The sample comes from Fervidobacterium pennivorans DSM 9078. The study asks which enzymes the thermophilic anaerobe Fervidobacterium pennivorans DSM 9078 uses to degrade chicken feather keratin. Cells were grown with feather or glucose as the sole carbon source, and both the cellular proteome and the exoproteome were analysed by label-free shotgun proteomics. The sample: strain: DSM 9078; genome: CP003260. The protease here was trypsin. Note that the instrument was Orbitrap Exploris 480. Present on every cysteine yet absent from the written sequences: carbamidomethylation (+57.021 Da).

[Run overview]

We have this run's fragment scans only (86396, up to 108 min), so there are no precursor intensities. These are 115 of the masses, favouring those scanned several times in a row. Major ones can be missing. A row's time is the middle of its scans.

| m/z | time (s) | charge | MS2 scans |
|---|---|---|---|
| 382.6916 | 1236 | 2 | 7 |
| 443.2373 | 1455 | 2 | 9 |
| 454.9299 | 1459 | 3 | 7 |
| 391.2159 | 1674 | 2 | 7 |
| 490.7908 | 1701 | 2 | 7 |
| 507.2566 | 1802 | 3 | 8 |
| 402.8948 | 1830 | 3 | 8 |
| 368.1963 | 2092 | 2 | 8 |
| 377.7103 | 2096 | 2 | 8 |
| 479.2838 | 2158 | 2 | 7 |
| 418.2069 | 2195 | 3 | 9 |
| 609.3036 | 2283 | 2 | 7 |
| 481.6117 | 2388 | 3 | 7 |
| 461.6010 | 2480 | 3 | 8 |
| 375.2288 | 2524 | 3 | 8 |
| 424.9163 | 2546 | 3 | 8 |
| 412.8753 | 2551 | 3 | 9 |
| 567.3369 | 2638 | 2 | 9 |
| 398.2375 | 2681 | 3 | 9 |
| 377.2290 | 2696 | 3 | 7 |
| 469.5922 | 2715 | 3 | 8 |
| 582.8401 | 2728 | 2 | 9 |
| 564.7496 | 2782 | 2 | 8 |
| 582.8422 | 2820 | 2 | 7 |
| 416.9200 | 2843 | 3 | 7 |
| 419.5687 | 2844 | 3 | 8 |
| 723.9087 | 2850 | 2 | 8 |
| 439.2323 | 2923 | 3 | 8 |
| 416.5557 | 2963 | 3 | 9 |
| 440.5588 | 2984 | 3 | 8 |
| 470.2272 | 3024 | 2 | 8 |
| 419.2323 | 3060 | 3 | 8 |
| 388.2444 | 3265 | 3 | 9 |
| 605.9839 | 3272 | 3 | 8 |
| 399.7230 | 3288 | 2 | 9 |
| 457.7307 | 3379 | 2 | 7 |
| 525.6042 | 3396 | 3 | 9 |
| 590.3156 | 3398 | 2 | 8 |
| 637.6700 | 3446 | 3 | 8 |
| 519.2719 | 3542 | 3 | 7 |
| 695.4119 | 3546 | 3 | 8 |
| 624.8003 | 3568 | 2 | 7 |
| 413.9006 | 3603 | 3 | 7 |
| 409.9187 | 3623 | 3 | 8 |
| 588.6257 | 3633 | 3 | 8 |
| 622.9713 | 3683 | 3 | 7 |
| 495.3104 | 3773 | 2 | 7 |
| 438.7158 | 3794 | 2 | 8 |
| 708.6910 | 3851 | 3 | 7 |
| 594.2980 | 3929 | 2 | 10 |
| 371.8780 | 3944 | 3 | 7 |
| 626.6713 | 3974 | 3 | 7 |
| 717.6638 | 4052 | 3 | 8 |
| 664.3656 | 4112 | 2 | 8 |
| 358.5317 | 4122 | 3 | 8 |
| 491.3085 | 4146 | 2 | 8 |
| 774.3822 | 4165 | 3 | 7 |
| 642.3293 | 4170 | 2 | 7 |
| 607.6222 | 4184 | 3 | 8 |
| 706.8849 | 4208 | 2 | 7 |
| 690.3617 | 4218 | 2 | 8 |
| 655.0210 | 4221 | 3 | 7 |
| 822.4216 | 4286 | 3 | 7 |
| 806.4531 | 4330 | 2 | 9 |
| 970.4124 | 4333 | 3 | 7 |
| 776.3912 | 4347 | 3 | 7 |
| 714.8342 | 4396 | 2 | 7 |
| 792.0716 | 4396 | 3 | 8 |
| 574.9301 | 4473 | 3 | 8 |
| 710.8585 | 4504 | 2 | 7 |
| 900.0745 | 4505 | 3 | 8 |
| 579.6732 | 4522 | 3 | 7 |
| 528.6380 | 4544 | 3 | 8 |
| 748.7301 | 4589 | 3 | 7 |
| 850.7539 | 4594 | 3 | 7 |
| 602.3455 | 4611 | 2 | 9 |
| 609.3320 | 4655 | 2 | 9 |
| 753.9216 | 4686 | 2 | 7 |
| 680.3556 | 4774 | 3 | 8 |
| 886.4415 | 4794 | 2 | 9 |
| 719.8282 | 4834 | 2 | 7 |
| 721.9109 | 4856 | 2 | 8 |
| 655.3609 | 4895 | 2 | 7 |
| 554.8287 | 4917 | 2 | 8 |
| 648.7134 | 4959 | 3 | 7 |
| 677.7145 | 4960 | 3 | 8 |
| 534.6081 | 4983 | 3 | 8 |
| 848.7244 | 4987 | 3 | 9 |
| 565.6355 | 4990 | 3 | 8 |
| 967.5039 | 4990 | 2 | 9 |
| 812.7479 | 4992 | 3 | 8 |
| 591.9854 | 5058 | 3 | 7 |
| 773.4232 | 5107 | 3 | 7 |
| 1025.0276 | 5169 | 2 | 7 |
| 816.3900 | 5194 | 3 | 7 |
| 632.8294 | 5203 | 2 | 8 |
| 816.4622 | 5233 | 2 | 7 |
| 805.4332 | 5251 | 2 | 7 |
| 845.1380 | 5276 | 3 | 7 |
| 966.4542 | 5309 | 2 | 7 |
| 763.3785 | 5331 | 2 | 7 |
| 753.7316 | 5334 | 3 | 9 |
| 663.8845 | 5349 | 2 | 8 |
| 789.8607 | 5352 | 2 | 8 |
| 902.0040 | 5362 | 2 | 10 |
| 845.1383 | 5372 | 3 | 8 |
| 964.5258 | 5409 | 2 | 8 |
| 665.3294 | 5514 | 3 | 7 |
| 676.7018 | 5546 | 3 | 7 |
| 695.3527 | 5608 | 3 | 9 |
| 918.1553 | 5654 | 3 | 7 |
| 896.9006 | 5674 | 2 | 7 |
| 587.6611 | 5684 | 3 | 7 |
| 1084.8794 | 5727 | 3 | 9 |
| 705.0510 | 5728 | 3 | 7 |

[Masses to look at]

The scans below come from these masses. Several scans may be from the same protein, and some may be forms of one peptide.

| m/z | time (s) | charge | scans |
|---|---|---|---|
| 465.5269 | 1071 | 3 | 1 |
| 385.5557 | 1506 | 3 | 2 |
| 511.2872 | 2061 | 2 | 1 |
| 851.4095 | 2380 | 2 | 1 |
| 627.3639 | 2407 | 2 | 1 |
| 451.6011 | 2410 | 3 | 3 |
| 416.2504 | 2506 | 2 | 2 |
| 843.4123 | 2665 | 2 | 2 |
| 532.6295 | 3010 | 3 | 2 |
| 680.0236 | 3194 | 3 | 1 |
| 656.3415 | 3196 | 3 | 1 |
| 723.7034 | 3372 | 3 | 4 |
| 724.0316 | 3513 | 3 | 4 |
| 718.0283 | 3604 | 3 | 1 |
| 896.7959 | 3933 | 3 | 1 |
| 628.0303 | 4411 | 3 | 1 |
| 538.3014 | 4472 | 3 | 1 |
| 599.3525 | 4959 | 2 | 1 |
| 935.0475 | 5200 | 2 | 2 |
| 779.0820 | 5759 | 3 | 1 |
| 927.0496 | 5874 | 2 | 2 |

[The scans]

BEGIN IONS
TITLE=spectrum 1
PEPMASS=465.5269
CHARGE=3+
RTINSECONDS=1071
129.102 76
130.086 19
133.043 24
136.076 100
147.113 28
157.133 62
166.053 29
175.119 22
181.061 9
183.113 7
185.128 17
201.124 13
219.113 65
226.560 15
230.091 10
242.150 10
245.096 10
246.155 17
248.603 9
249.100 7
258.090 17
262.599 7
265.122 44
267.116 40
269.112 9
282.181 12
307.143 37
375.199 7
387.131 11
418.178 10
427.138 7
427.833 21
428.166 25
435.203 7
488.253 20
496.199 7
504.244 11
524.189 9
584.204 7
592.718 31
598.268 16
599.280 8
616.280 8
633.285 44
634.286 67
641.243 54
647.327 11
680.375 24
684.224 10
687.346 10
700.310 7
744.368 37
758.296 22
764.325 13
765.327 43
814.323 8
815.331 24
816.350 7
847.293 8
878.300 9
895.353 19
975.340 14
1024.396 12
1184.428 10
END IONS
Proposed peptide: IPCEHCYQCK
Reliability: high, 99%
Assignments: 147.113 [y1], 307.143 [y2], 435.203 [y3], 598.268 [y4], 758.296 [y5], 895.353 [y6], 1024.396 [y7], 1184.428 [y8], 592.718 [y8++], 641.243 [y9++], 427.833 [y9+++], 129.102 [y1-H2O], 130.086 [y1-NH3], 418.178 [y3-NH3], 584.204 [y8-NH3++], 387.131 [internal PCE], 427.138 [internal CEH], 524.189 [internal PCEH], 684.224 [internal PCEHC], 133.043 [immonium C(cam)], 136.076 [immonium Y], 428.166 [y9+++ iso1]

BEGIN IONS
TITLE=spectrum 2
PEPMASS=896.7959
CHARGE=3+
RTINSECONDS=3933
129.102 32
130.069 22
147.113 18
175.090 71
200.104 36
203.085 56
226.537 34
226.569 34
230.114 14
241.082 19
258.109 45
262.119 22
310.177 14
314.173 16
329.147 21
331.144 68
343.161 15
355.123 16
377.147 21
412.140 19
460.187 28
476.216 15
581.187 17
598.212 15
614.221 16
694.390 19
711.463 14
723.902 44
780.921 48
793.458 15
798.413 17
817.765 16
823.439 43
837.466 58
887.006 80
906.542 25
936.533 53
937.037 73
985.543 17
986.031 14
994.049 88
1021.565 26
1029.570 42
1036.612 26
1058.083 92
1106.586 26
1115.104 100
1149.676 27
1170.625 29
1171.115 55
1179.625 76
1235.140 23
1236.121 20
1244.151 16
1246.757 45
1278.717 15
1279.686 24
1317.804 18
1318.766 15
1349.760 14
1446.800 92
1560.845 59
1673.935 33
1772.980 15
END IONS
Proposed peptide: MAQENGADVVINPAEKDLVREVYK
Reliability: high, 99%
Assignments: 147.113 [y1], 310.177 [y2], 694.390 [y5], 793.458 [y6], 906.542 [y7], 1021.565 [y8], 1149.676 [y9], 1278.717 [y10], 1349.760 [y11], 1446.800 [y12], 723.902 [y12++], 1560.845 [y13], 780.921 [y13++], 1673.935 [y14], 837.466 [y14++], 1772.980 [y15], 887.006 [y15++], 936.533 [y16++], 994.049 [y17++], 1029.570 [y18++], 1058.083 [y19++], 1115.104 [y20++], 1179.625 [y21++], 203.085 [b2], 331.144 [b3], 460.187 [b4], 129.102 [y1-H2O], 985.543 [y17-NH3++], 1106.586 [y20-NH3++], 1170.625 [y21-H2O++], 1171.115 [y21-NH3++], 1235.140 [y22-NH3++], 614.221 [b6-NH3], 175.090 [a2], 200.104 [internal AQ], 230.114 [internal QE-CO], 258.109 [internal QE], 314.173 [internal DVV], 329.147 [internal AQE], 343.161 [internal GADV], 937.037 [y16++ iso1]

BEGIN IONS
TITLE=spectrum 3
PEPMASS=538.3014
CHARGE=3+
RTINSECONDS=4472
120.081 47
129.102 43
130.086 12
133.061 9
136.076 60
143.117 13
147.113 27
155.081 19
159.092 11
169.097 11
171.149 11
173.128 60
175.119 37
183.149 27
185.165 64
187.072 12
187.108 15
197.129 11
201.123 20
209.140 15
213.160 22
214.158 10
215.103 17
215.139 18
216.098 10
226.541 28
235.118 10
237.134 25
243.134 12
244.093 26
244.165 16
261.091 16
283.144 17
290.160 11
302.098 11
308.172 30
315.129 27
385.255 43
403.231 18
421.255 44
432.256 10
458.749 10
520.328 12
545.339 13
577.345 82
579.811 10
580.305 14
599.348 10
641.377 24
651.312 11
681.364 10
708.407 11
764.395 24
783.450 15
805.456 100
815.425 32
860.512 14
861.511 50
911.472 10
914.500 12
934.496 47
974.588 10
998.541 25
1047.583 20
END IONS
Proposed peptide: VAGASTVIVSEVDPLR
Reliability: fairly high, 90%
Assignments: 175.119 [y1], 385.255 [y3], 599.348 [y5], 815.425 [y7], 914.500 [y8], 143.117 [a2]

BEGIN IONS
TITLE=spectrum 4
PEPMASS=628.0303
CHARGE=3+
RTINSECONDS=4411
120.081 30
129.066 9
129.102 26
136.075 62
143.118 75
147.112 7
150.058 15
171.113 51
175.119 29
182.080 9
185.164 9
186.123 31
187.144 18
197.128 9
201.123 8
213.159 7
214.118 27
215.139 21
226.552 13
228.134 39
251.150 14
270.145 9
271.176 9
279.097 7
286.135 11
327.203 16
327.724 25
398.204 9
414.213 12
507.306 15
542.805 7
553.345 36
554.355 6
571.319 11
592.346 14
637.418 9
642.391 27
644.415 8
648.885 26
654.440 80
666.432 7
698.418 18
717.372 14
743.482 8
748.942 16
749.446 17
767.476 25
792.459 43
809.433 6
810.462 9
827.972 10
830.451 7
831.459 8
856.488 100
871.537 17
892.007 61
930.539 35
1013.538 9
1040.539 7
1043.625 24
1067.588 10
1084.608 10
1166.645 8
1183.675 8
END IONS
Compared with scan 3, the neutral mass is about 269.19 Da heavier. Recurring here: that scan's y1. Moved by the same mass: scan 3's y3 to 654.440 (y5 here), y7 to 1084.608 (y9 here), y8 to 1183.675 (y10 here).
Proposed peptide: VAGASTVIVSEVDPLRIR
Reliability: high, 99%
Assignments: 175.119 [y1], 654.440 [y5], 327.724 [y5++], 1084.608 [y9], 542.805 [y9++], 1183.675 [y10], 592.346 [y10++], 648.885 [y11++], 698.418 [y12++], 748.942 [y13++], 792.459 [y14++], 827.972 [y15++], 856.488 [y16++], 892.007 [y17++], 171.113 [b2], 228.134 [b3], 271.176 [y2-NH3], 637.418 [y5-NH3], 1067.588 [y9-NH3], 1166.645 [y10-NH3], 143.118 [a2], 129.066 [internal AG], 185.164 [internal VI-CO], 201.123 [internal TV], 213.159 [internal VI], 749.446 [y13++ iso1]

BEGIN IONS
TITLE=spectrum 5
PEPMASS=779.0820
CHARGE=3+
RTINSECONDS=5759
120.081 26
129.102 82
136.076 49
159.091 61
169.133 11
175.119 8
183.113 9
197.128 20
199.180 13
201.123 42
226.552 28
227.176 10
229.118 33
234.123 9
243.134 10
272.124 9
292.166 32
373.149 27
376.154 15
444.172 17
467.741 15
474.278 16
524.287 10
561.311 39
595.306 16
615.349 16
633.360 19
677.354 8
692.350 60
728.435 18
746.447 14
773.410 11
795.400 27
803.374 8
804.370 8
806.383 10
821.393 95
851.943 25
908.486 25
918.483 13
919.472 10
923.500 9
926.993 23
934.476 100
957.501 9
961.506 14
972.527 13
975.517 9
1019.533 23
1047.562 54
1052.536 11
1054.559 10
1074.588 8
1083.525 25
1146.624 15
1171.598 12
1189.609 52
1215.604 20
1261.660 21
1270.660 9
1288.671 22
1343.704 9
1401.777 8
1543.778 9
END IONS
Proposed peptide: EVYKLLGDGVDVLLEMSGNRK
Reliability: high, 99%
Assignments: 474.278 [y4], 561.311 [y5], 692.350 [y6], 821.393 [y7], 934.476 [y8], 467.741 [y8++], 1047.562 [y9], 524.287 [y9++], 1146.624 [y10], 1261.660 [y11], 795.400 [y15++], 851.943 [y16++], 908.486 [y17++], 972.527 [y18++], 229.118 [b2], 633.360 [b5], 746.447 [b6], 918.483 [b8], 975.517 [b9], 1074.588 [b10], 1189.609 [b11], 595.306 [b11++], 1288.671 [b12], 129.102 [y1-H2O], 804.370 [y7-NH3], 1343.704 [y12-NH3], 615.349 [b5-H2O], 728.435 [b6-H2O], 957.501 [b9-H2O], 1171.598 [b11-H2O], 1270.660 [b12-H2O], 201.123 [a2], 773.410 [precursor-NH3+++], 199.180 [internal LL-CO], 227.176 [internal LL], 243.134 [internal LE], 272.124 [internal DGV], 292.166 [internal YK], 136.076 [immonium Y]
Probably co-isolated: DAWIPVIAEKYEFVNSTTVR, 3+, precursor 780.07. Ions: 175.119 [y1], 373.149 [b3], 677.354 [y6], 1052.536 [y9], 1215.604 [y10], 1543.778 [y13]

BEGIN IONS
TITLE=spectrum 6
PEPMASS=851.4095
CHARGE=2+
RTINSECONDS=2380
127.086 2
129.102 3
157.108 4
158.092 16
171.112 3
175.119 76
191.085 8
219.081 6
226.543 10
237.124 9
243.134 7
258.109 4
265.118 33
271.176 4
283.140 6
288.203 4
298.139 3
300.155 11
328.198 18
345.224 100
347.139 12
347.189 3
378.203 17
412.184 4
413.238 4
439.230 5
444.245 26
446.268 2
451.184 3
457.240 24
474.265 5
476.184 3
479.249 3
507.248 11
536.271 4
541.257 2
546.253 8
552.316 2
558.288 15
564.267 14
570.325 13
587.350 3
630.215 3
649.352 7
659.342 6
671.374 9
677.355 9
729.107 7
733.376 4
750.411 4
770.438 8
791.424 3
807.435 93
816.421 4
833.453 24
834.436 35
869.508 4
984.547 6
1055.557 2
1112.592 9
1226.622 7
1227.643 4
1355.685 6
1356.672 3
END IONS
Proposed peptide: M(+15.99)AQENGADVVINPAEK
Reliability: high, 99%
Assignments: 347.189 [y3], 444.245 [y4], 558.288 [y5], 671.374 [y6], 770.438 [y7], 869.508 [y8], 984.547 [y9], 1055.557 [y10], 1112.592 [y11], 1226.622 [y12], 1355.685 [y13], 219.081 [b2], 347.139 [b3], 476.184 [b4], 129.102 [y1-H2O], 541.257 [y5-NH3], 733.376 [y14-H2O++], 283.140 [b3-CH4SO], 412.184 [b4-CH4SO], 630.215 [b6-NH3], 191.085 [a2]

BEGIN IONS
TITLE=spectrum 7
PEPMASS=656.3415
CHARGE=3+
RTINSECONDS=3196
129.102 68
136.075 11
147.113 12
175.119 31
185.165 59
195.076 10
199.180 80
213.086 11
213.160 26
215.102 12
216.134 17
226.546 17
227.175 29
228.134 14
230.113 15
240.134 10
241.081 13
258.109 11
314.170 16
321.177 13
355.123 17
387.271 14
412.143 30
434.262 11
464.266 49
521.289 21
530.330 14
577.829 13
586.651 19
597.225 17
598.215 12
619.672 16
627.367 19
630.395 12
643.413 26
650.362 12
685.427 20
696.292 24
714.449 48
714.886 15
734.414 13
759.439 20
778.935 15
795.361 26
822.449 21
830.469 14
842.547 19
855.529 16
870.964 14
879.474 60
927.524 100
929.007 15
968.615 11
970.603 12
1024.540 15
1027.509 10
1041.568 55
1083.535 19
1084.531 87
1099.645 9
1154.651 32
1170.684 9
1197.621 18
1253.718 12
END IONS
Proposed peptide: QENGADVVINPAEKDLVR
Reliability: high, 99%
Assignments: 175.119 [y1], 387.271 [y3], 630.395 [y5], 759.439 [y6], 830.469 [y7], 927.524 [y8], 464.266 [y8++], 1041.568 [y9], 521.289 [y9++], 1154.651 [y10], 577.829 [y10++], 1253.718 [y11], 627.367 [y11++], 734.414 [y13++], 258.109 [b2], 1024.540 [y9-NH3], 241.081 [b2-NH3], 355.123 [b3-NH3], 412.143 [b4-NH3], 597.225 [b6-H2O], 598.215 [b6-NH3], 696.292 [b7-H2O], 795.361 [b8-H2O], 230.113 [a2], 314.170 [internal DVV]

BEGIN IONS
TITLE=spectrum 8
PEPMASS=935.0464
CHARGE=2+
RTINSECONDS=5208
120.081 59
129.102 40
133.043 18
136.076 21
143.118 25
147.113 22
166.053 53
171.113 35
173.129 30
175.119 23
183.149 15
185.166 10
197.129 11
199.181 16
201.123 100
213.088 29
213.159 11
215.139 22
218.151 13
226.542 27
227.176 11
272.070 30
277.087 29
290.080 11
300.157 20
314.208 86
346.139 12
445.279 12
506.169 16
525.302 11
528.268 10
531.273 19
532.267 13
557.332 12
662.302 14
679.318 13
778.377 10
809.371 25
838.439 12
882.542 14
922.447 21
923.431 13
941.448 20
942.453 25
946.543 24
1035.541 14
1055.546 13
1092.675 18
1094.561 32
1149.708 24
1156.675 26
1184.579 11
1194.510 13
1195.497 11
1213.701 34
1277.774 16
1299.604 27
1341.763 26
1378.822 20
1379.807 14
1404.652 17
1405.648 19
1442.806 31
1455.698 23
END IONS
Proposed peptide: TVLITGAGPIGLM(+15.99)AIQVAK
Reliability: high, 99%
Assignments: 147.113 [y1], 218.151 [y2], 445.279 [y4], 946.543 [y9], 1156.675 [y11], 1213.701 [y12], 1341.763 [y14], 1442.806 [y15], 201.123 [b2], 314.208 [b3], 129.102 [y1-H2O], 882.542 [y9-CH4SO], 1092.675 [y11-CH4SO], 1149.708 [y12-CH4SO], 173.129 [a2]

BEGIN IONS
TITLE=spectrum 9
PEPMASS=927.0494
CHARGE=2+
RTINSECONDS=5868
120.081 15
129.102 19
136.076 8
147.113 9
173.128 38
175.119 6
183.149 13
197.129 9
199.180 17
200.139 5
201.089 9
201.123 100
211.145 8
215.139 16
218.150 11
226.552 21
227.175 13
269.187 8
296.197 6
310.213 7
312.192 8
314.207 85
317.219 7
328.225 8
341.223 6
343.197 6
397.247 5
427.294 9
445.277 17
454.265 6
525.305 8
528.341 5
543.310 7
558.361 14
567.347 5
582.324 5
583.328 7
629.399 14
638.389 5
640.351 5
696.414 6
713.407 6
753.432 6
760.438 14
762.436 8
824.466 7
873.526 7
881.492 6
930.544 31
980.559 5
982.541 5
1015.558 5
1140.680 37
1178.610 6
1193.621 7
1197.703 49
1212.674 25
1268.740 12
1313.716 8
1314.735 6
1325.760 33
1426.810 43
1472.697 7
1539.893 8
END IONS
Compared with scan 8, this peptide measures about 15.99 Da lighter. Shared peaks include scan 8's b2, b3, y1, y2 and y4. Moved by the same mass: scan 8's y9 to 930.544, y11 to 1140.680, y12 to 1197.703, y14 to 1325.760, y15 to 1426.810.
Proposed peptide: TVLITGAGPIGLMAIQVAK
Reliability: high, 99%
Assignments: 147.113 [y1], 218.150 [y2], 317.219 [y3], 445.277 [y4], 558.361 [y5], 629.399 [y6], 760.438 [y7], 873.526 [y8], 930.544 [y9], 1140.680 [y11], 1197.703 [y12], 1268.740 [y13], 1325.760 [y14], 1426.810 [y15], 1539.893 [y16], 201.123 [b2], 314.207 [b3], 427.294 [b4], 528.341 [b5], 129.102 [y1-H2O], 200.139 [y2-H2O], 296.197 [b3-H2O], 567.347 [b6-H2O], 638.389 [b7-H2O], 173.128 [a2], 183.149 [internal PI-CO], 197.129 [internal IT-H2O], 199.180 [internal LI-CO], 211.145 [internal PI], 215.139 [internal IT], 227.175 [internal LI], 310.213 [internal LIT-H2O], 328.225 [internal LIT], 343.197 [internal ITGA], 583.328 [internal PIGLMA]

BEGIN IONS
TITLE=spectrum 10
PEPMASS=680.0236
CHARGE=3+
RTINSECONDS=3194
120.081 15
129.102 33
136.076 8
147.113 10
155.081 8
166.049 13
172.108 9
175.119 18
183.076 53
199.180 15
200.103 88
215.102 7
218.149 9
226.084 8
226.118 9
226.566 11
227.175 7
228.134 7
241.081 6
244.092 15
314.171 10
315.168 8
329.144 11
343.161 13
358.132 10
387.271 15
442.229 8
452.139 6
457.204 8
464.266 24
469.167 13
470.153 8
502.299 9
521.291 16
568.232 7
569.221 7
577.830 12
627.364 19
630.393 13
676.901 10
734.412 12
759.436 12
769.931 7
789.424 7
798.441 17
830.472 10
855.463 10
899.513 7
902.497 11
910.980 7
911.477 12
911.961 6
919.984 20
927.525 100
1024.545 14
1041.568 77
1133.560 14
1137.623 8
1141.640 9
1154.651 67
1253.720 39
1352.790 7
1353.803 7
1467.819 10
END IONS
Compared with scan 7, the neutral mass is about 71.05 Da heavier. The peaks in common include scan 7's y8++, y9, y9++, y10, y10++, y11, y11++ and y13++.
Proposed peptide: AQENGADVVINPAEKDLVR
Reliability: high, 99%
Assignments: 175.119 [y1], 387.271 [y3], 502.299 [y4], 630.393 [y5], 759.436 [y6], 830.472 [y7], 927.525 [y8], 464.266 [y8++], 1041.568 [y9], 521.291 [y9++], 1154.651 [y10], 577.830 [y10++], 1253.720 [y11], 627.364 [y11++], 1352.790 [y12], 676.901 [y12++], 1467.819 [y13], 734.412 [y13++], 769.931 [y14++], 798.441 [y15++], 855.463 [y16++], 919.984 [y17++], 200.103 [b2], 329.144 [b3], 1024.545 [y9-NH3], 1137.623 [y10-NH3], 910.980 [y17-H2O++], 911.477 [y17-NH3++], 183.076 [b2-NH3], 172.108 [a2], 215.102 [internal DV], 226.084 [internal EN-H2O], 228.134 [internal IN], 244.092 [internal EN], 314.171 [internal DVV], 343.161 [internal GADV], 358.132 [internal NGAD], 1353.803 [y12 iso1]

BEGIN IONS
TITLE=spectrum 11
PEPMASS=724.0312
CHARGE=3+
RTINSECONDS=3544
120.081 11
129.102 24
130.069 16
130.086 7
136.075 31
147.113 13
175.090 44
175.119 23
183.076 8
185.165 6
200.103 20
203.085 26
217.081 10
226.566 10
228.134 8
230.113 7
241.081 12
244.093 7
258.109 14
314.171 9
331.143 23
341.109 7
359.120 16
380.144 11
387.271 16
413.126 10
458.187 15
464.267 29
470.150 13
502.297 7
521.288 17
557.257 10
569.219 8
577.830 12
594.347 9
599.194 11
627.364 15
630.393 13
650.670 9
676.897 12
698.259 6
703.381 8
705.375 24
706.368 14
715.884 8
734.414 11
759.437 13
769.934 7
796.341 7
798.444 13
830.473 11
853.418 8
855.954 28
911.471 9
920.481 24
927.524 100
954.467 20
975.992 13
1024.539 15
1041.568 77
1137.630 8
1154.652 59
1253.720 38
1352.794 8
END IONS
Against scan 10, this peptide measures about 132.02 Da heavier. Shared peaks include scan 10's y10++, y11, y11++, y12, y12++, y13++, y14++ and y15++.
Proposed peptide: MAQEN(+0.98)GADVVINPAEKDLVR
Reliability: high, 99%
Assignments: 175.119 [y1], 387.271 [y3], 502.297 [y4], 630.393 [y5], 759.437 [y6], 830.473 [y7], 927.524 [y8], 464.267 [y8++], 1041.568 [y9], 521.288 [y9++], 1154.652 [y10], 577.830 [y10++], 1253.720 [y11], 627.364 [y11++], 1352.794 [y12], 676.897 [y12++], 734.414 [y13++], 769.934 [y14++], 798.444 [y15++], 855.954 [y16++], 920.481 [y17++], 203.085 [b2], 331.143 [b3], 1024.539 [y9-NH3], 1137.630 [y10-NH3], 911.471 [y17-H2O++], 975.992 [y18-NH3++], 175.090 [a2], 200.103 [internal AQ], 228.134 [internal IN], 230.113 [internal QE-CO], 244.093 [internal N(+0.98)GA], 258.109 [internal QE], 314.171 [internal DVV], 359.120 [internal N(+0.98)GAD]

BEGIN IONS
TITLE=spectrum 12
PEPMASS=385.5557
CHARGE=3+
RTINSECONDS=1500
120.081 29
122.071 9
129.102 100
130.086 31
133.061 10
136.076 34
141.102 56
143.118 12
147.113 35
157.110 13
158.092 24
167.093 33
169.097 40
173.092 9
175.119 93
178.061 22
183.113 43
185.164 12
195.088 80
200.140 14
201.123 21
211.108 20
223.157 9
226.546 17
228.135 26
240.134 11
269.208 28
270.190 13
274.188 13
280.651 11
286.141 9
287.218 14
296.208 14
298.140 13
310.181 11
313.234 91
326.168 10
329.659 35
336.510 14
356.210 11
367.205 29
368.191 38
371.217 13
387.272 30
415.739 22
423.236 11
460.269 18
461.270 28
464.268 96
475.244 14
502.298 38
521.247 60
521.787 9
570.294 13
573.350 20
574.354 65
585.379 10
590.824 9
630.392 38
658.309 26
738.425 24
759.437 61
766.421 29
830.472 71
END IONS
Compared with scan 7, this peptide measures about 812.36 Da lighter. The peaks in common include scan 7's y1, y3, y5, y6, y7 and y8++.
Proposed peptide: INPAEKDLVR
Reliability: high, 99%
Assignments: 175.119 [y1], 274.188 [y2], 387.272 [y3], 502.298 [y4], 630.392 [y5], 759.437 [y6], 830.472 [y7], 415.739 [y7++], 464.268 [y8++], 228.135 [b2], 157.110 [y1-H2O], 158.092 [y1-NH3], 371.217 [y6-H2O++], 211.108 [b2-NH3], 200.140 [a2], 298.140 [internal PAE]

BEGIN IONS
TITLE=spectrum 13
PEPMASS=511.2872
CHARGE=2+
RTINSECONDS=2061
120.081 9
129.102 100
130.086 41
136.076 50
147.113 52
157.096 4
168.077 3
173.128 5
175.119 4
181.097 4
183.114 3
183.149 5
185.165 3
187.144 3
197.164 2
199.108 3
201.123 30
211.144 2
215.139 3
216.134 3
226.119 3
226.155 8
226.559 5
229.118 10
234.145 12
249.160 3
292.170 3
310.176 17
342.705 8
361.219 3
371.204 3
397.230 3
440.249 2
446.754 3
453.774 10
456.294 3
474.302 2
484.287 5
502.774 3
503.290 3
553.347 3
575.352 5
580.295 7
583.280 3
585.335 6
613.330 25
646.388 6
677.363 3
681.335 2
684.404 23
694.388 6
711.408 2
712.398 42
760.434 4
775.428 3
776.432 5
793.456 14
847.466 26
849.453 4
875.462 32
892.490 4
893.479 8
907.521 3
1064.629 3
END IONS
Against scan 2, the neutral mass is about 1666.81 Da lighter. The peaks in common include scan 2's y1, y2, y5 and y6.
Proposed peptide: DLVREVYK
Reliability: high, 99%
Assignments: 147.113 [y1], 310.176 [y2], 694.388 [y5], 793.456 [y6], 397.230 [y6++], 453.774 [y7++], 229.118 [b2], 484.287 [b4], 613.330 [b5], 712.398 [b6], 875.462 [b7], 129.102 [y1-H2O], 130.086 [y1-NH3], 677.363 [y5-NH3], 776.432 [y6-NH3], 201.123 [a2], 456.294 [a4], 585.335 [a5], 684.404 [a6], 847.466 [a7], 502.774 [precursor-NH3++], 136.076 [immonium Y]

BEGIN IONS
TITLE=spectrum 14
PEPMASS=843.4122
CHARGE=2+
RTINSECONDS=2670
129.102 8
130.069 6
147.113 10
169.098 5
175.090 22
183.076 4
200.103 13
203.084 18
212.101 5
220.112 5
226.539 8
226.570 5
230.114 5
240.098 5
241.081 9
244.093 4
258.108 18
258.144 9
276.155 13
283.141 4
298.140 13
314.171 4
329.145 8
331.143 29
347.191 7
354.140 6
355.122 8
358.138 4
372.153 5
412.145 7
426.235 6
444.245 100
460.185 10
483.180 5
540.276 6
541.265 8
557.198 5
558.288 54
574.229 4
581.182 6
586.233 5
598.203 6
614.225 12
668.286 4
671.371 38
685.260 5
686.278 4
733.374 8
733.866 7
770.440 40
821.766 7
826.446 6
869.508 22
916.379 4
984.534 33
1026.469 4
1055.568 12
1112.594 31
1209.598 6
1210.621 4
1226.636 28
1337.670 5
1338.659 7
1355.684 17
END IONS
Against scan 6, the neutral mass is about 15.99 Da lighter. Shared peaks include that scan's y6, y7, y8, y9, y10, y11, y12 and y13. Shifted by that mass: scan 6's b2 to 203.084, b3 to 331.143, b4 to 460.185.
Proposed peptide: MAQENGADVVINPAEK
Reliability: high, 99%
Assignments: 147.113 [y1], 276.155 [y2], 347.191 [y3], 444.245 [y4], 558.288 [y5], 671.371 [y6], 770.440 [y7], 869.508 [y8], 984.534 [y9], 1055.568 [y10], 1112.594 [y11], 1226.636 [y12], 1355.684 [y13], 203.084 [b2], 331.143 [b3], 460.185 [b4], 574.229 [b5], 916.379 [b9], 129.102 [y1-H2O], 258.144 [y2-H2O], 426.235 [y4-H2O], 540.276 [y5-H2O], 541.265 [y5-NH3], 1209.598 [y12-NH3], 1337.670 [y13-H2O], 1338.659 [y13-NH3], 733.374 [y14-H2O++], 557.198 [b5-NH3], 614.225 [b6-NH3], 685.260 [b7-NH3], 175.090 [a2], 169.098 [internal PA], 200.103 [internal AQ], 212.101 [internal NP], 230.114 [internal QE-CO], 240.098 [internal QE-H2O], 244.093 [internal EN], 258.108 [internal QE], 283.141 [internal NPA], 298.140 [internal PAE], 314.171 [internal DVV], 329.145 [internal AQE], 354.140 [internal QEN-H2O], 358.138 [internal NGAD], 372.153 [internal QEN]

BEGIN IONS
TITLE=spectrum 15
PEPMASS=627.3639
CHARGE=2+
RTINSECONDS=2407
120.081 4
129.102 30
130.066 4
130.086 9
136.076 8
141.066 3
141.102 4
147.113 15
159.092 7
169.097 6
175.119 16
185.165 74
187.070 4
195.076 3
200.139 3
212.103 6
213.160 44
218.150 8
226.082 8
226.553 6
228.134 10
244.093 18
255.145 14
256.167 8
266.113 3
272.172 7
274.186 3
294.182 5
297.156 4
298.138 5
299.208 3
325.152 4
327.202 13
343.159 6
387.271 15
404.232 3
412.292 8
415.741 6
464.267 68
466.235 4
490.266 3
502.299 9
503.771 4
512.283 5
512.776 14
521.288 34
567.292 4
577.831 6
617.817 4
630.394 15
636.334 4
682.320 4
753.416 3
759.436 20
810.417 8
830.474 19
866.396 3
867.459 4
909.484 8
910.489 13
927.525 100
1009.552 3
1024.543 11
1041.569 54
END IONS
Compared with scan 12, this peptide measures about 99.07 Da heavier. Recurring here: that scan's y2, y3, y4, y5, y6, y7, y7++ and y8++. Shifted by that mass: that scan's b2 to 327.202 (b3 here).
Proposed peptide: VINPAEKDLVR
Reliability: high, 99%
Assignments: 175.119 [y1], 274.186 [y2], 387.271 [y3], 502.299 [y4], 630.394 [y5], 759.436 [y6], 830.474 [y7], 415.741 [y7++], 927.525 [y8], 464.267 [y8++], 1041.569 [y9], 521.288 [y9++], 577.831 [y10++], 213.160 [b2], 327.202 [b3], 867.459 [b8], 1024.543 [y9-NH3], 512.283 [y9-H2O++], 512.776 [y9-NH3++], 185.165 [a2], 299.208 [a3], 141.102 [internal PA-CO], 169.097 [internal PA], 200.139 [internal IN-CO], 212.103 [internal NP], 228.134 [internal IN], 298.138 [internal PAE]

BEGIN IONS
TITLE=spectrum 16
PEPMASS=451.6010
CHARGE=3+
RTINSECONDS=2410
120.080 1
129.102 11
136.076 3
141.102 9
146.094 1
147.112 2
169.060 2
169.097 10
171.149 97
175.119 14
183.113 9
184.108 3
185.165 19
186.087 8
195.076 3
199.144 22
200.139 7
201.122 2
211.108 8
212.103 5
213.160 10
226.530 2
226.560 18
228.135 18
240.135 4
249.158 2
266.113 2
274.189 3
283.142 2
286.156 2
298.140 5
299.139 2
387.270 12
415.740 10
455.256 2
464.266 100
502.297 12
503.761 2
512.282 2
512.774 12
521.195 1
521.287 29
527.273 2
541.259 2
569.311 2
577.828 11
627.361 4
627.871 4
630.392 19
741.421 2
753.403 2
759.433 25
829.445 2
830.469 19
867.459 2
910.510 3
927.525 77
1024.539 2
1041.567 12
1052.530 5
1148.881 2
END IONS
Relative to scan 15, the neutral mass is about 99.07 Da heavier. Shared peaks include that scan's y6, y7, y7++, y8, y8++, y9, y9++ and y10++.
Proposed peptide: VVINPAEKDLVR
Reliability: high, 99%
Assignments: 175.119 [y1], 274.189 [y2], 387.270 [y3], 502.297 [y4], 630.392 [y5], 759.433 [y6], 830.469 [y7], 415.740 [y7++], 927.525 [y8], 464.266 [y8++], 1041.567 [y9], 521.287 [y9++], 577.828 [y10++], 627.361 [y11++], 199.144 [b2], 741.421 [y6-H2O], 455.256 [y8-H2O++], 1024.539 [y9-NH3], 512.282 [y9-H2O++], 512.774 [y9-NH3++], 569.311 [y10-NH3++], 171.149 [a2], 141.102 [internal PA-CO], 169.097 [internal PA], 184.108 [internal NP-CO], 185.165 [internal VI-CO], 200.139 [internal IN-CO], 212.103 [internal NP], 213.160 [internal VI], 228.135 [internal IN], 283.142 [internal NPA], 298.140 [internal PAE], 541.259 [internal PAEKD]

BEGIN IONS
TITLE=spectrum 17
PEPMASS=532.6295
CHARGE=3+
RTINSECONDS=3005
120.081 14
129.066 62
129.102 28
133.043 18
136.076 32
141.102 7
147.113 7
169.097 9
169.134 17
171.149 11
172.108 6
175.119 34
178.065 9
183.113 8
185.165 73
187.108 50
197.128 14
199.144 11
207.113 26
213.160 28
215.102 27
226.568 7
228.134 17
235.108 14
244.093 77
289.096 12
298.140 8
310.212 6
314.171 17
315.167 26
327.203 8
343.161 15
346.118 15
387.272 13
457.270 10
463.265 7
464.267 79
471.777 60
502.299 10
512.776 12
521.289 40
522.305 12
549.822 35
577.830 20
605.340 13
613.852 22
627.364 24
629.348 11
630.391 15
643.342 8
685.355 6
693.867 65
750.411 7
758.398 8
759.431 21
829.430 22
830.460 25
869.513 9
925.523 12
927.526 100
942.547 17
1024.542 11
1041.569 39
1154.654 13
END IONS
Against scan 16, the neutral mass is about 243.09 Da heavier. Shared peaks include scan 16's y5, y6, y8, y8++, y9, y9++, y10++ and y11++.
Proposed peptide: GADVVINPAEKDLVR
Reliability: high, 99%
Assignments: 175.119 [y1], 387.272 [y3], 502.299 [y4], 630.391 [y5], 759.431 [y6], 927.526 [y8], 464.267 [y8++], 1041.569 [y9], 521.289 [y9++], 1154.654 [y10], 577.830 [y10++], 627.364 [y11++], 129.066 [b2], 244.093 [b3], 343.161 [b4], 1024.542 [y9-NH3], 512.776 [y9-NH3++], 315.167 [a4], 141.102 [internal PA-CO], 169.097 [internal PA], 171.149 [internal VV-CO], 185.165 [internal VI-CO], 187.108 [internal DV-CO], 199.144 [internal VV], 213.160 [internal VI], 215.102 [internal DV], 228.134 [internal IN], 298.140 [internal PAE], 314.171 [internal DVV], 327.203 [internal VIN]

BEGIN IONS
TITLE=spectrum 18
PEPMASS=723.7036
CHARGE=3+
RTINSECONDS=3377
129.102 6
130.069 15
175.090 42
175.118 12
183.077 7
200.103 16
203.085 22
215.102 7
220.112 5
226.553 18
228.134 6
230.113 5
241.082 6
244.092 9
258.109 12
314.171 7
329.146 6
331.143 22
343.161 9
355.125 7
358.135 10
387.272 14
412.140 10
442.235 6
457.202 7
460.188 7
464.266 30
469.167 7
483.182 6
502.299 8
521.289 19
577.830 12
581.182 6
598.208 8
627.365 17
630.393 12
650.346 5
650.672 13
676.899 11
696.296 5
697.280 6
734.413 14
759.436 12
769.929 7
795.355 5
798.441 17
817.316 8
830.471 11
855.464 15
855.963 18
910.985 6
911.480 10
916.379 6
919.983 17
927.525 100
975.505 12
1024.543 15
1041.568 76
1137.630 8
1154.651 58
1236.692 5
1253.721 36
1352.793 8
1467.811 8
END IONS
Relative to scan 11, this peptide measures about 0.98 Da lighter. Shared peaks include that scan's y10++, y11, y11++, y12, y12++, y13++, y14++ and y15++. Shifted by that mass, divided by the ion's charge: that scan's y16++ to 855.464, y17++ to 919.983.
Proposed peptide: MAQENGADVVINPAEKDLVR
Reliability: high, 99%
Assignments: 175.118 [y1], 387.272 [y3], 502.299 [y4], 630.393 [y5], 759.436 [y6], 830.471 [y7], 927.525 [y8], 464.266 [y8++], 1041.568 [y9], 521.289 [y9++], 1154.651 [y10], 577.830 [y10++], 1253.721 [y11], 627.365 [y11++], 1352.793 [y12], 676.899 [y12++], 1467.811 [y13], 734.413 [y13++], 769.929 [y14++], 798.441 [y15++], 855.464 [y16++], 919.983 [y17++], 203.085 [b2], 331.143 [b3], 460.188 [b4], 817.316 [b8], 916.379 [b9], 1024.543 [y9-NH3], 1137.630 [y10-NH3], 1236.692 [y11-NH3], 910.985 [y17-H2O++], 975.505 [y18-NH3++], 175.090 [a2], 200.103 [internal AQ], 215.102 [internal DV], 228.134 [internal IN], 230.113 [internal QE-CO], 244.092 [internal EN], 258.109 [internal QE], 314.171 [internal DVV], 329.146 [internal AQE], 343.161 [internal GADV], 358.135 [internal NGAD], 855.963 [y16++ iso1], 911.480 [y17-H2O++ iso1]

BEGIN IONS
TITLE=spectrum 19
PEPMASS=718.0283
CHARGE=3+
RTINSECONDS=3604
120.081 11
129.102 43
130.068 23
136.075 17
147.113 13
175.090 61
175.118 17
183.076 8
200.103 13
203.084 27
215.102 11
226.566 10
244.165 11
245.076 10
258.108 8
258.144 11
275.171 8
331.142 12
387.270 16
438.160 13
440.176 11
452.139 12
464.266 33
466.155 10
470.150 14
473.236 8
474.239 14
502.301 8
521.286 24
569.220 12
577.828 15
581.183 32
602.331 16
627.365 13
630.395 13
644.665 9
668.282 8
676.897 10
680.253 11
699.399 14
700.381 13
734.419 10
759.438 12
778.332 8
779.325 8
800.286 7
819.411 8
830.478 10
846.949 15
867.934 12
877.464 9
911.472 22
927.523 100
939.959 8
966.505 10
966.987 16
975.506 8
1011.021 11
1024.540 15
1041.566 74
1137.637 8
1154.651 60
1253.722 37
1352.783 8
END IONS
Relative to scan 18, this peptide measures about 17.03 Da lighter. The peaks in common include scan 18's y9++, y10, y10++, y11, y11++, y12, y12++ and y13++. Shifted by that mass, divided by the ion's charge: that scan's b8 to 800.286, y16++ to 846.949, y17++ to 911.472.
Proposed peptide: MAQEN(-17.03)GADVVINPAEKDLVR
Reliability: medium, 70%
Also possible: something else - very low, 30%
Assignments: 175.118 [y1], 387.270 [y3], 502.301 [y4], 630.395 [y5], 759.438 [y6], 830.478 [y7], 927.523 [y8], 464.266 [y8++], 1041.566 [y9], 521.286 [y9++], 1154.651 [y10], 577.828 [y10++], 1253.722 [y11], 627.365 [y11++], 1352.783 [y12], 676.897 [y12++], 734.419 [y13++], 846.949 [y16++], 911.472 [y17++], 975.506 [y18++], 1011.021 [y19++], 203.084 [b2], 331.142 [b3], 800.286 [b8], 939.959 [b18++], 1024.540 [y9-NH3], 1137.637 [y10-NH3], 966.505 [y18-H2O++], 966.987 [y18-NH3++], 175.090 [a2], 200.103 [internal AQ], 215.102 [internal DV], 258.108 [internal QE], 258.144 [internal EK]

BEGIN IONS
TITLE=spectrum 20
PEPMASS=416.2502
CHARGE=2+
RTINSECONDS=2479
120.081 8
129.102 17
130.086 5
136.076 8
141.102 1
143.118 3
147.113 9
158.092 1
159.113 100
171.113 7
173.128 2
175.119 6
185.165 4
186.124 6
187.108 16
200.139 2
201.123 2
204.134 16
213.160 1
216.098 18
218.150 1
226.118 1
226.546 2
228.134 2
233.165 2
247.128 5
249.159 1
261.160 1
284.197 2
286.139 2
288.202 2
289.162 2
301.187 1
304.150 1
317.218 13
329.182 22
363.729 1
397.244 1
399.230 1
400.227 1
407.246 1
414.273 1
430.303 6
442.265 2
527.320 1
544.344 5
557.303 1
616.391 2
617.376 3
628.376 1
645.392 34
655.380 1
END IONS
Proposed peptide: SVTNLLGK
Reliability: high, 99%
Assignments: 147.113 [y1], 204.134 [y2], 317.218 [y3], 430.303 [y4], 544.344 [y5], 645.392 [y6], 187.108 [b2], 129.102 [y1-H2O], 130.086 [y1-NH3], 186.124 [y2-H2O], 527.320 [y5-NH3], 363.729 [y7-H2O++], 159.113 [a2], 407.246 [precursor-H2O++], 143.118 [internal LG-CO], 171.113 [internal LG], 173.128 [internal VT-CO], 200.139 [internal NL-CO], 201.123 [internal VT], 216.098 [internal TN], 228.134 [internal NL], 284.197 [internal LLG], 329.182 [internal TNL], 442.265 [internal TNLL]

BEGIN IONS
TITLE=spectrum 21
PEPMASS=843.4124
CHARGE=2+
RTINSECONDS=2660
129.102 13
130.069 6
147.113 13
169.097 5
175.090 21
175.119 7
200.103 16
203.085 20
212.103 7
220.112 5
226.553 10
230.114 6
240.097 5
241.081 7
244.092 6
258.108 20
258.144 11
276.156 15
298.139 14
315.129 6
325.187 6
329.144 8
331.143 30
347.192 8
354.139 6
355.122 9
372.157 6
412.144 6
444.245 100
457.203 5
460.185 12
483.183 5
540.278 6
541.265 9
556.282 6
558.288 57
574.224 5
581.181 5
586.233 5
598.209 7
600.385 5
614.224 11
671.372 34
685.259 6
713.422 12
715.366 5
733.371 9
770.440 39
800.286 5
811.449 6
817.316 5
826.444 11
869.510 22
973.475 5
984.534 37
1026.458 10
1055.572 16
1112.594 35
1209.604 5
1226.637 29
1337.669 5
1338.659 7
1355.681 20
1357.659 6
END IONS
The same precursor as scan 14 and at about the same time. Recurring here: scan 14's y6, y7, y8, y9, y10, y11, y12 and y13.
Proposed peptide: MAQENGADVVINPAEK
Reliability: high, 99%
Assignments: 147.113 [y1], 276.156 [y2], 347.192 [y3], 444.245 [y4], 558.288 [y5], 671.372 [y6], 770.440 [y7], 869.510 [y8], 984.534 [y9], 1055.572 [y10], 1112.594 [y11], 1226.637 [y12], 1355.681 [y13], 203.085 [b2], 331.143 [b3], 460.185 [b4], 574.224 [b5], 817.316 [b8], 129.102 [y1-H2O], 258.144 [y2-H2O], 540.278 [y5-H2O], 541.265 [y5-NH3], 1209.604 [y12-NH3], 1337.669 [y13-H2O], 1338.659 [y13-NH3], 733.371 [y14-H2O++], 614.224 [b6-NH3], 685.259 [b7-NH3], 800.286 [b8-NH3], 175.090 [a2], 169.097 [internal PA], 200.103 [internal AQ], 212.103 [internal NP], 230.114 [internal QE-CO], 240.097 [internal QE-H2O], 244.092 [internal EN], 258.108 [internal QE], 298.139 [internal PAE], 325.187 [internal INP], 329.144 [internal AQE]

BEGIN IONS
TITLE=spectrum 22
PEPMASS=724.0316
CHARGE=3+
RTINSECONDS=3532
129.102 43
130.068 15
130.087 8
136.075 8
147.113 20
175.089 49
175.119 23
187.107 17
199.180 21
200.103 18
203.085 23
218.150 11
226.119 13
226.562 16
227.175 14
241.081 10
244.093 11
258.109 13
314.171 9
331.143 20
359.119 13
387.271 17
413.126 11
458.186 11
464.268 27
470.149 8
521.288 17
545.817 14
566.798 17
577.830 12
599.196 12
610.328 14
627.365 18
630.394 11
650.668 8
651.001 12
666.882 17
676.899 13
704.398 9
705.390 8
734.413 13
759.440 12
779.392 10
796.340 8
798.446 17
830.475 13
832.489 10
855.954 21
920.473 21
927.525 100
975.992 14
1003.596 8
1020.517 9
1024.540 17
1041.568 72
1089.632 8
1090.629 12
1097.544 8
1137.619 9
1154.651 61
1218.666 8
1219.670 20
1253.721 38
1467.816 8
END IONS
Same precursor as scan 11 and at about the same time. The peaks in common include scan 11's y10++, y11, y11++, y12++, y13++, y15++, y16++ and y17++.
Proposed peptide: MAQEN(+0.98)GADVVINPAEKDLVR
Reliability: high, 99%
Assignments: 175.119 [y1], 387.271 [y3], 630.394 [y5], 759.440 [y6], 830.475 [y7], 927.525 [y8], 464.268 [y8++], 1041.568 [y9], 521.288 [y9++], 1154.651 [y10], 577.830 [y10++], 1253.721 [y11], 627.365 [y11++], 676.899 [y12++], 1467.816 [y13], 734.413 [y13++], 798.446 [y15++], 855.954 [y16++], 920.473 [y17++], 203.085 [b2], 331.143 [b3], 1024.540 [y9-NH3], 1137.619 [y10-NH3], 975.992 [y18-NH3++], 175.089 [a2], 200.103 [internal AQ], 244.093 [internal N(+0.98)GA], 258.109 [internal QE], 314.171 [internal DVV], 359.119 [internal N(+0.98)GAD]

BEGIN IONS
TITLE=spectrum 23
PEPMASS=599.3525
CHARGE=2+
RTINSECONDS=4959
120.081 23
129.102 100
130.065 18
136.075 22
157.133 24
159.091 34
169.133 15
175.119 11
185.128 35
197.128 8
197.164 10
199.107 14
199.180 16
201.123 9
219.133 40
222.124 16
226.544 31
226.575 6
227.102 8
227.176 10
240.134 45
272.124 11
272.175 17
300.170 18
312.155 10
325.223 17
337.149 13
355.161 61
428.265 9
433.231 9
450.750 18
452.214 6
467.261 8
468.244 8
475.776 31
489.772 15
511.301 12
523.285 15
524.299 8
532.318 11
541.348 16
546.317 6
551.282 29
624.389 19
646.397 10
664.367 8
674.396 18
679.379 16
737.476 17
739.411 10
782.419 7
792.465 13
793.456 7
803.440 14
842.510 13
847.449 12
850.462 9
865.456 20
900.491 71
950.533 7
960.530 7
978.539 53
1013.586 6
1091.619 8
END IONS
Proposed peptide: AIIPETVLWR
Reliability: high, 99%
Assignments: 175.119 [y1], 674.396 [y5], 803.440 [y6], 900.491 [y7], 450.750 [y7++], 1013.586 [y8], 185.128 [b2], 157.133 [a2], 159.091 [immonium W]

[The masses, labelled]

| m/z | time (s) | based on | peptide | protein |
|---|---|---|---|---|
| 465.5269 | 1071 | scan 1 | IPCEHCYQCK | Theronine dehydrogenase-like Zn-dependent dehydrogenase (H9UDV2) |
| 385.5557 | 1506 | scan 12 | INPAEKDLVR | Theronine dehydrogenase-like Zn-dependent dehydrogenase (H9UDV2) |
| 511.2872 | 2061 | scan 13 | DLVREVYK | Theronine dehydrogenase-like Zn-dependent dehydrogenase (H9UDV2) |
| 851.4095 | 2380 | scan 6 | M(+15.99)AQENGADVVINPAEK | Theronine dehydrogenase-like Zn-dependent dehydrogenase (H9UDV2) |
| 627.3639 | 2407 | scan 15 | VINPAEKDLVR | Theronine dehydrogenase-like Zn-dependent dehydrogenase (H9UDV2) |
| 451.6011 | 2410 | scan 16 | VVINPAEKDLVR | Theronine dehydrogenase-like Zn-dependent dehydrogenase (H9UDV2) |
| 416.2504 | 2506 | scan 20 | SVTNLLGK | Theronine dehydrogenase-like Zn-dependent dehydrogenase (H9UDV2) |
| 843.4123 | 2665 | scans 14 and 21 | MAQENGADVVINPAEK | Theronine dehydrogenase-like Zn-dependent dehydrogenase (H9UDV2) |
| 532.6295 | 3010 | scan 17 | GADVVINPAEKDLVR | Theronine dehydrogenase-like Zn-dependent dehydrogenase (H9UDV2) |
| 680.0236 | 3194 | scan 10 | AQENGADVVINPAEKDLVR | Theronine dehydrogenase-like Zn-dependent dehydrogenase (H9UDV2) |
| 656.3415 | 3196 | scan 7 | QENGADVVINPAEKDLVR | Theronine dehydrogenase-like Zn-dependent dehydrogenase (H9UDV2) |
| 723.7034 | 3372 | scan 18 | MAQENGADVVINPAEKDLVR | Theronine dehydrogenase-like Zn-dependent dehydrogenase (H9UDV2) |
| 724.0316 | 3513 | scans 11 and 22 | MAQEN(+0.98)GADVVINPAEKDLVR | Theronine dehydrogenase-like Zn-dependent dehydrogenase (H9UDV2) |
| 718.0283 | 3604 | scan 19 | MAQEN(-17.03)GADVVINPAEKDLVR (uncertain) | Theronine dehydrogenase-like Zn-dependent dehydrogenase (H9UDV2), if the peptide is right |
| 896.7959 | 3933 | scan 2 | MAQENGADVVINPAEKDLVREVYK | Theronine dehydrogenase-like Zn-dependent dehydrogenase (H9UDV2) |
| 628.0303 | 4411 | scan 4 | VAGASTVIVSEVDPLRIR | Theronine dehydrogenase-like Zn-dependent dehydrogenase (H9UDV2) |
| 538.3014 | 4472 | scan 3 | VAGASTVIVSEVDPLR | Theronine dehydrogenase-like Zn-dependent dehydrogenase (H9UDV2) |
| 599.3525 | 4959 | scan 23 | AIIPETVLWR | Theronine dehydrogenase-like Zn-dependent dehydrogenase (H9UDV2) |
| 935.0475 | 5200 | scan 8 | TVLITGAGPIGLM(+15.99)AIQVAK | Theronine dehydrogenase-like Zn-dependent dehydrogenase (H9UDV2) |
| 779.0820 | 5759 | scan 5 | EVYKLLGDGVDVLLEMSGNRK | Theronine dehydrogenase-like Zn-dependent dehydrogenase (H9UDV2) |
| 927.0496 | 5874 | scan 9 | TVLITGAGPIGLMAIQVAK | Theronine dehydrogenase-like Zn-dependent dehydrogenase (H9UDV2) |

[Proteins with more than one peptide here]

- Scans 1, 2, 3, 4, 5, 6, 7, 8, 9, 10, 11, 12, 13, 14, 15, 16, 17, 18, 20, 21, 22 and 23: 17 peptides of Theronine dehydrogenase-like Zn-dependent dehydrogenase (Ferpe_1637, H9UDV2). These scans cover residues 103-112, 137-146 and 170-255 of its 354 residues. Scan 19 may belong here too.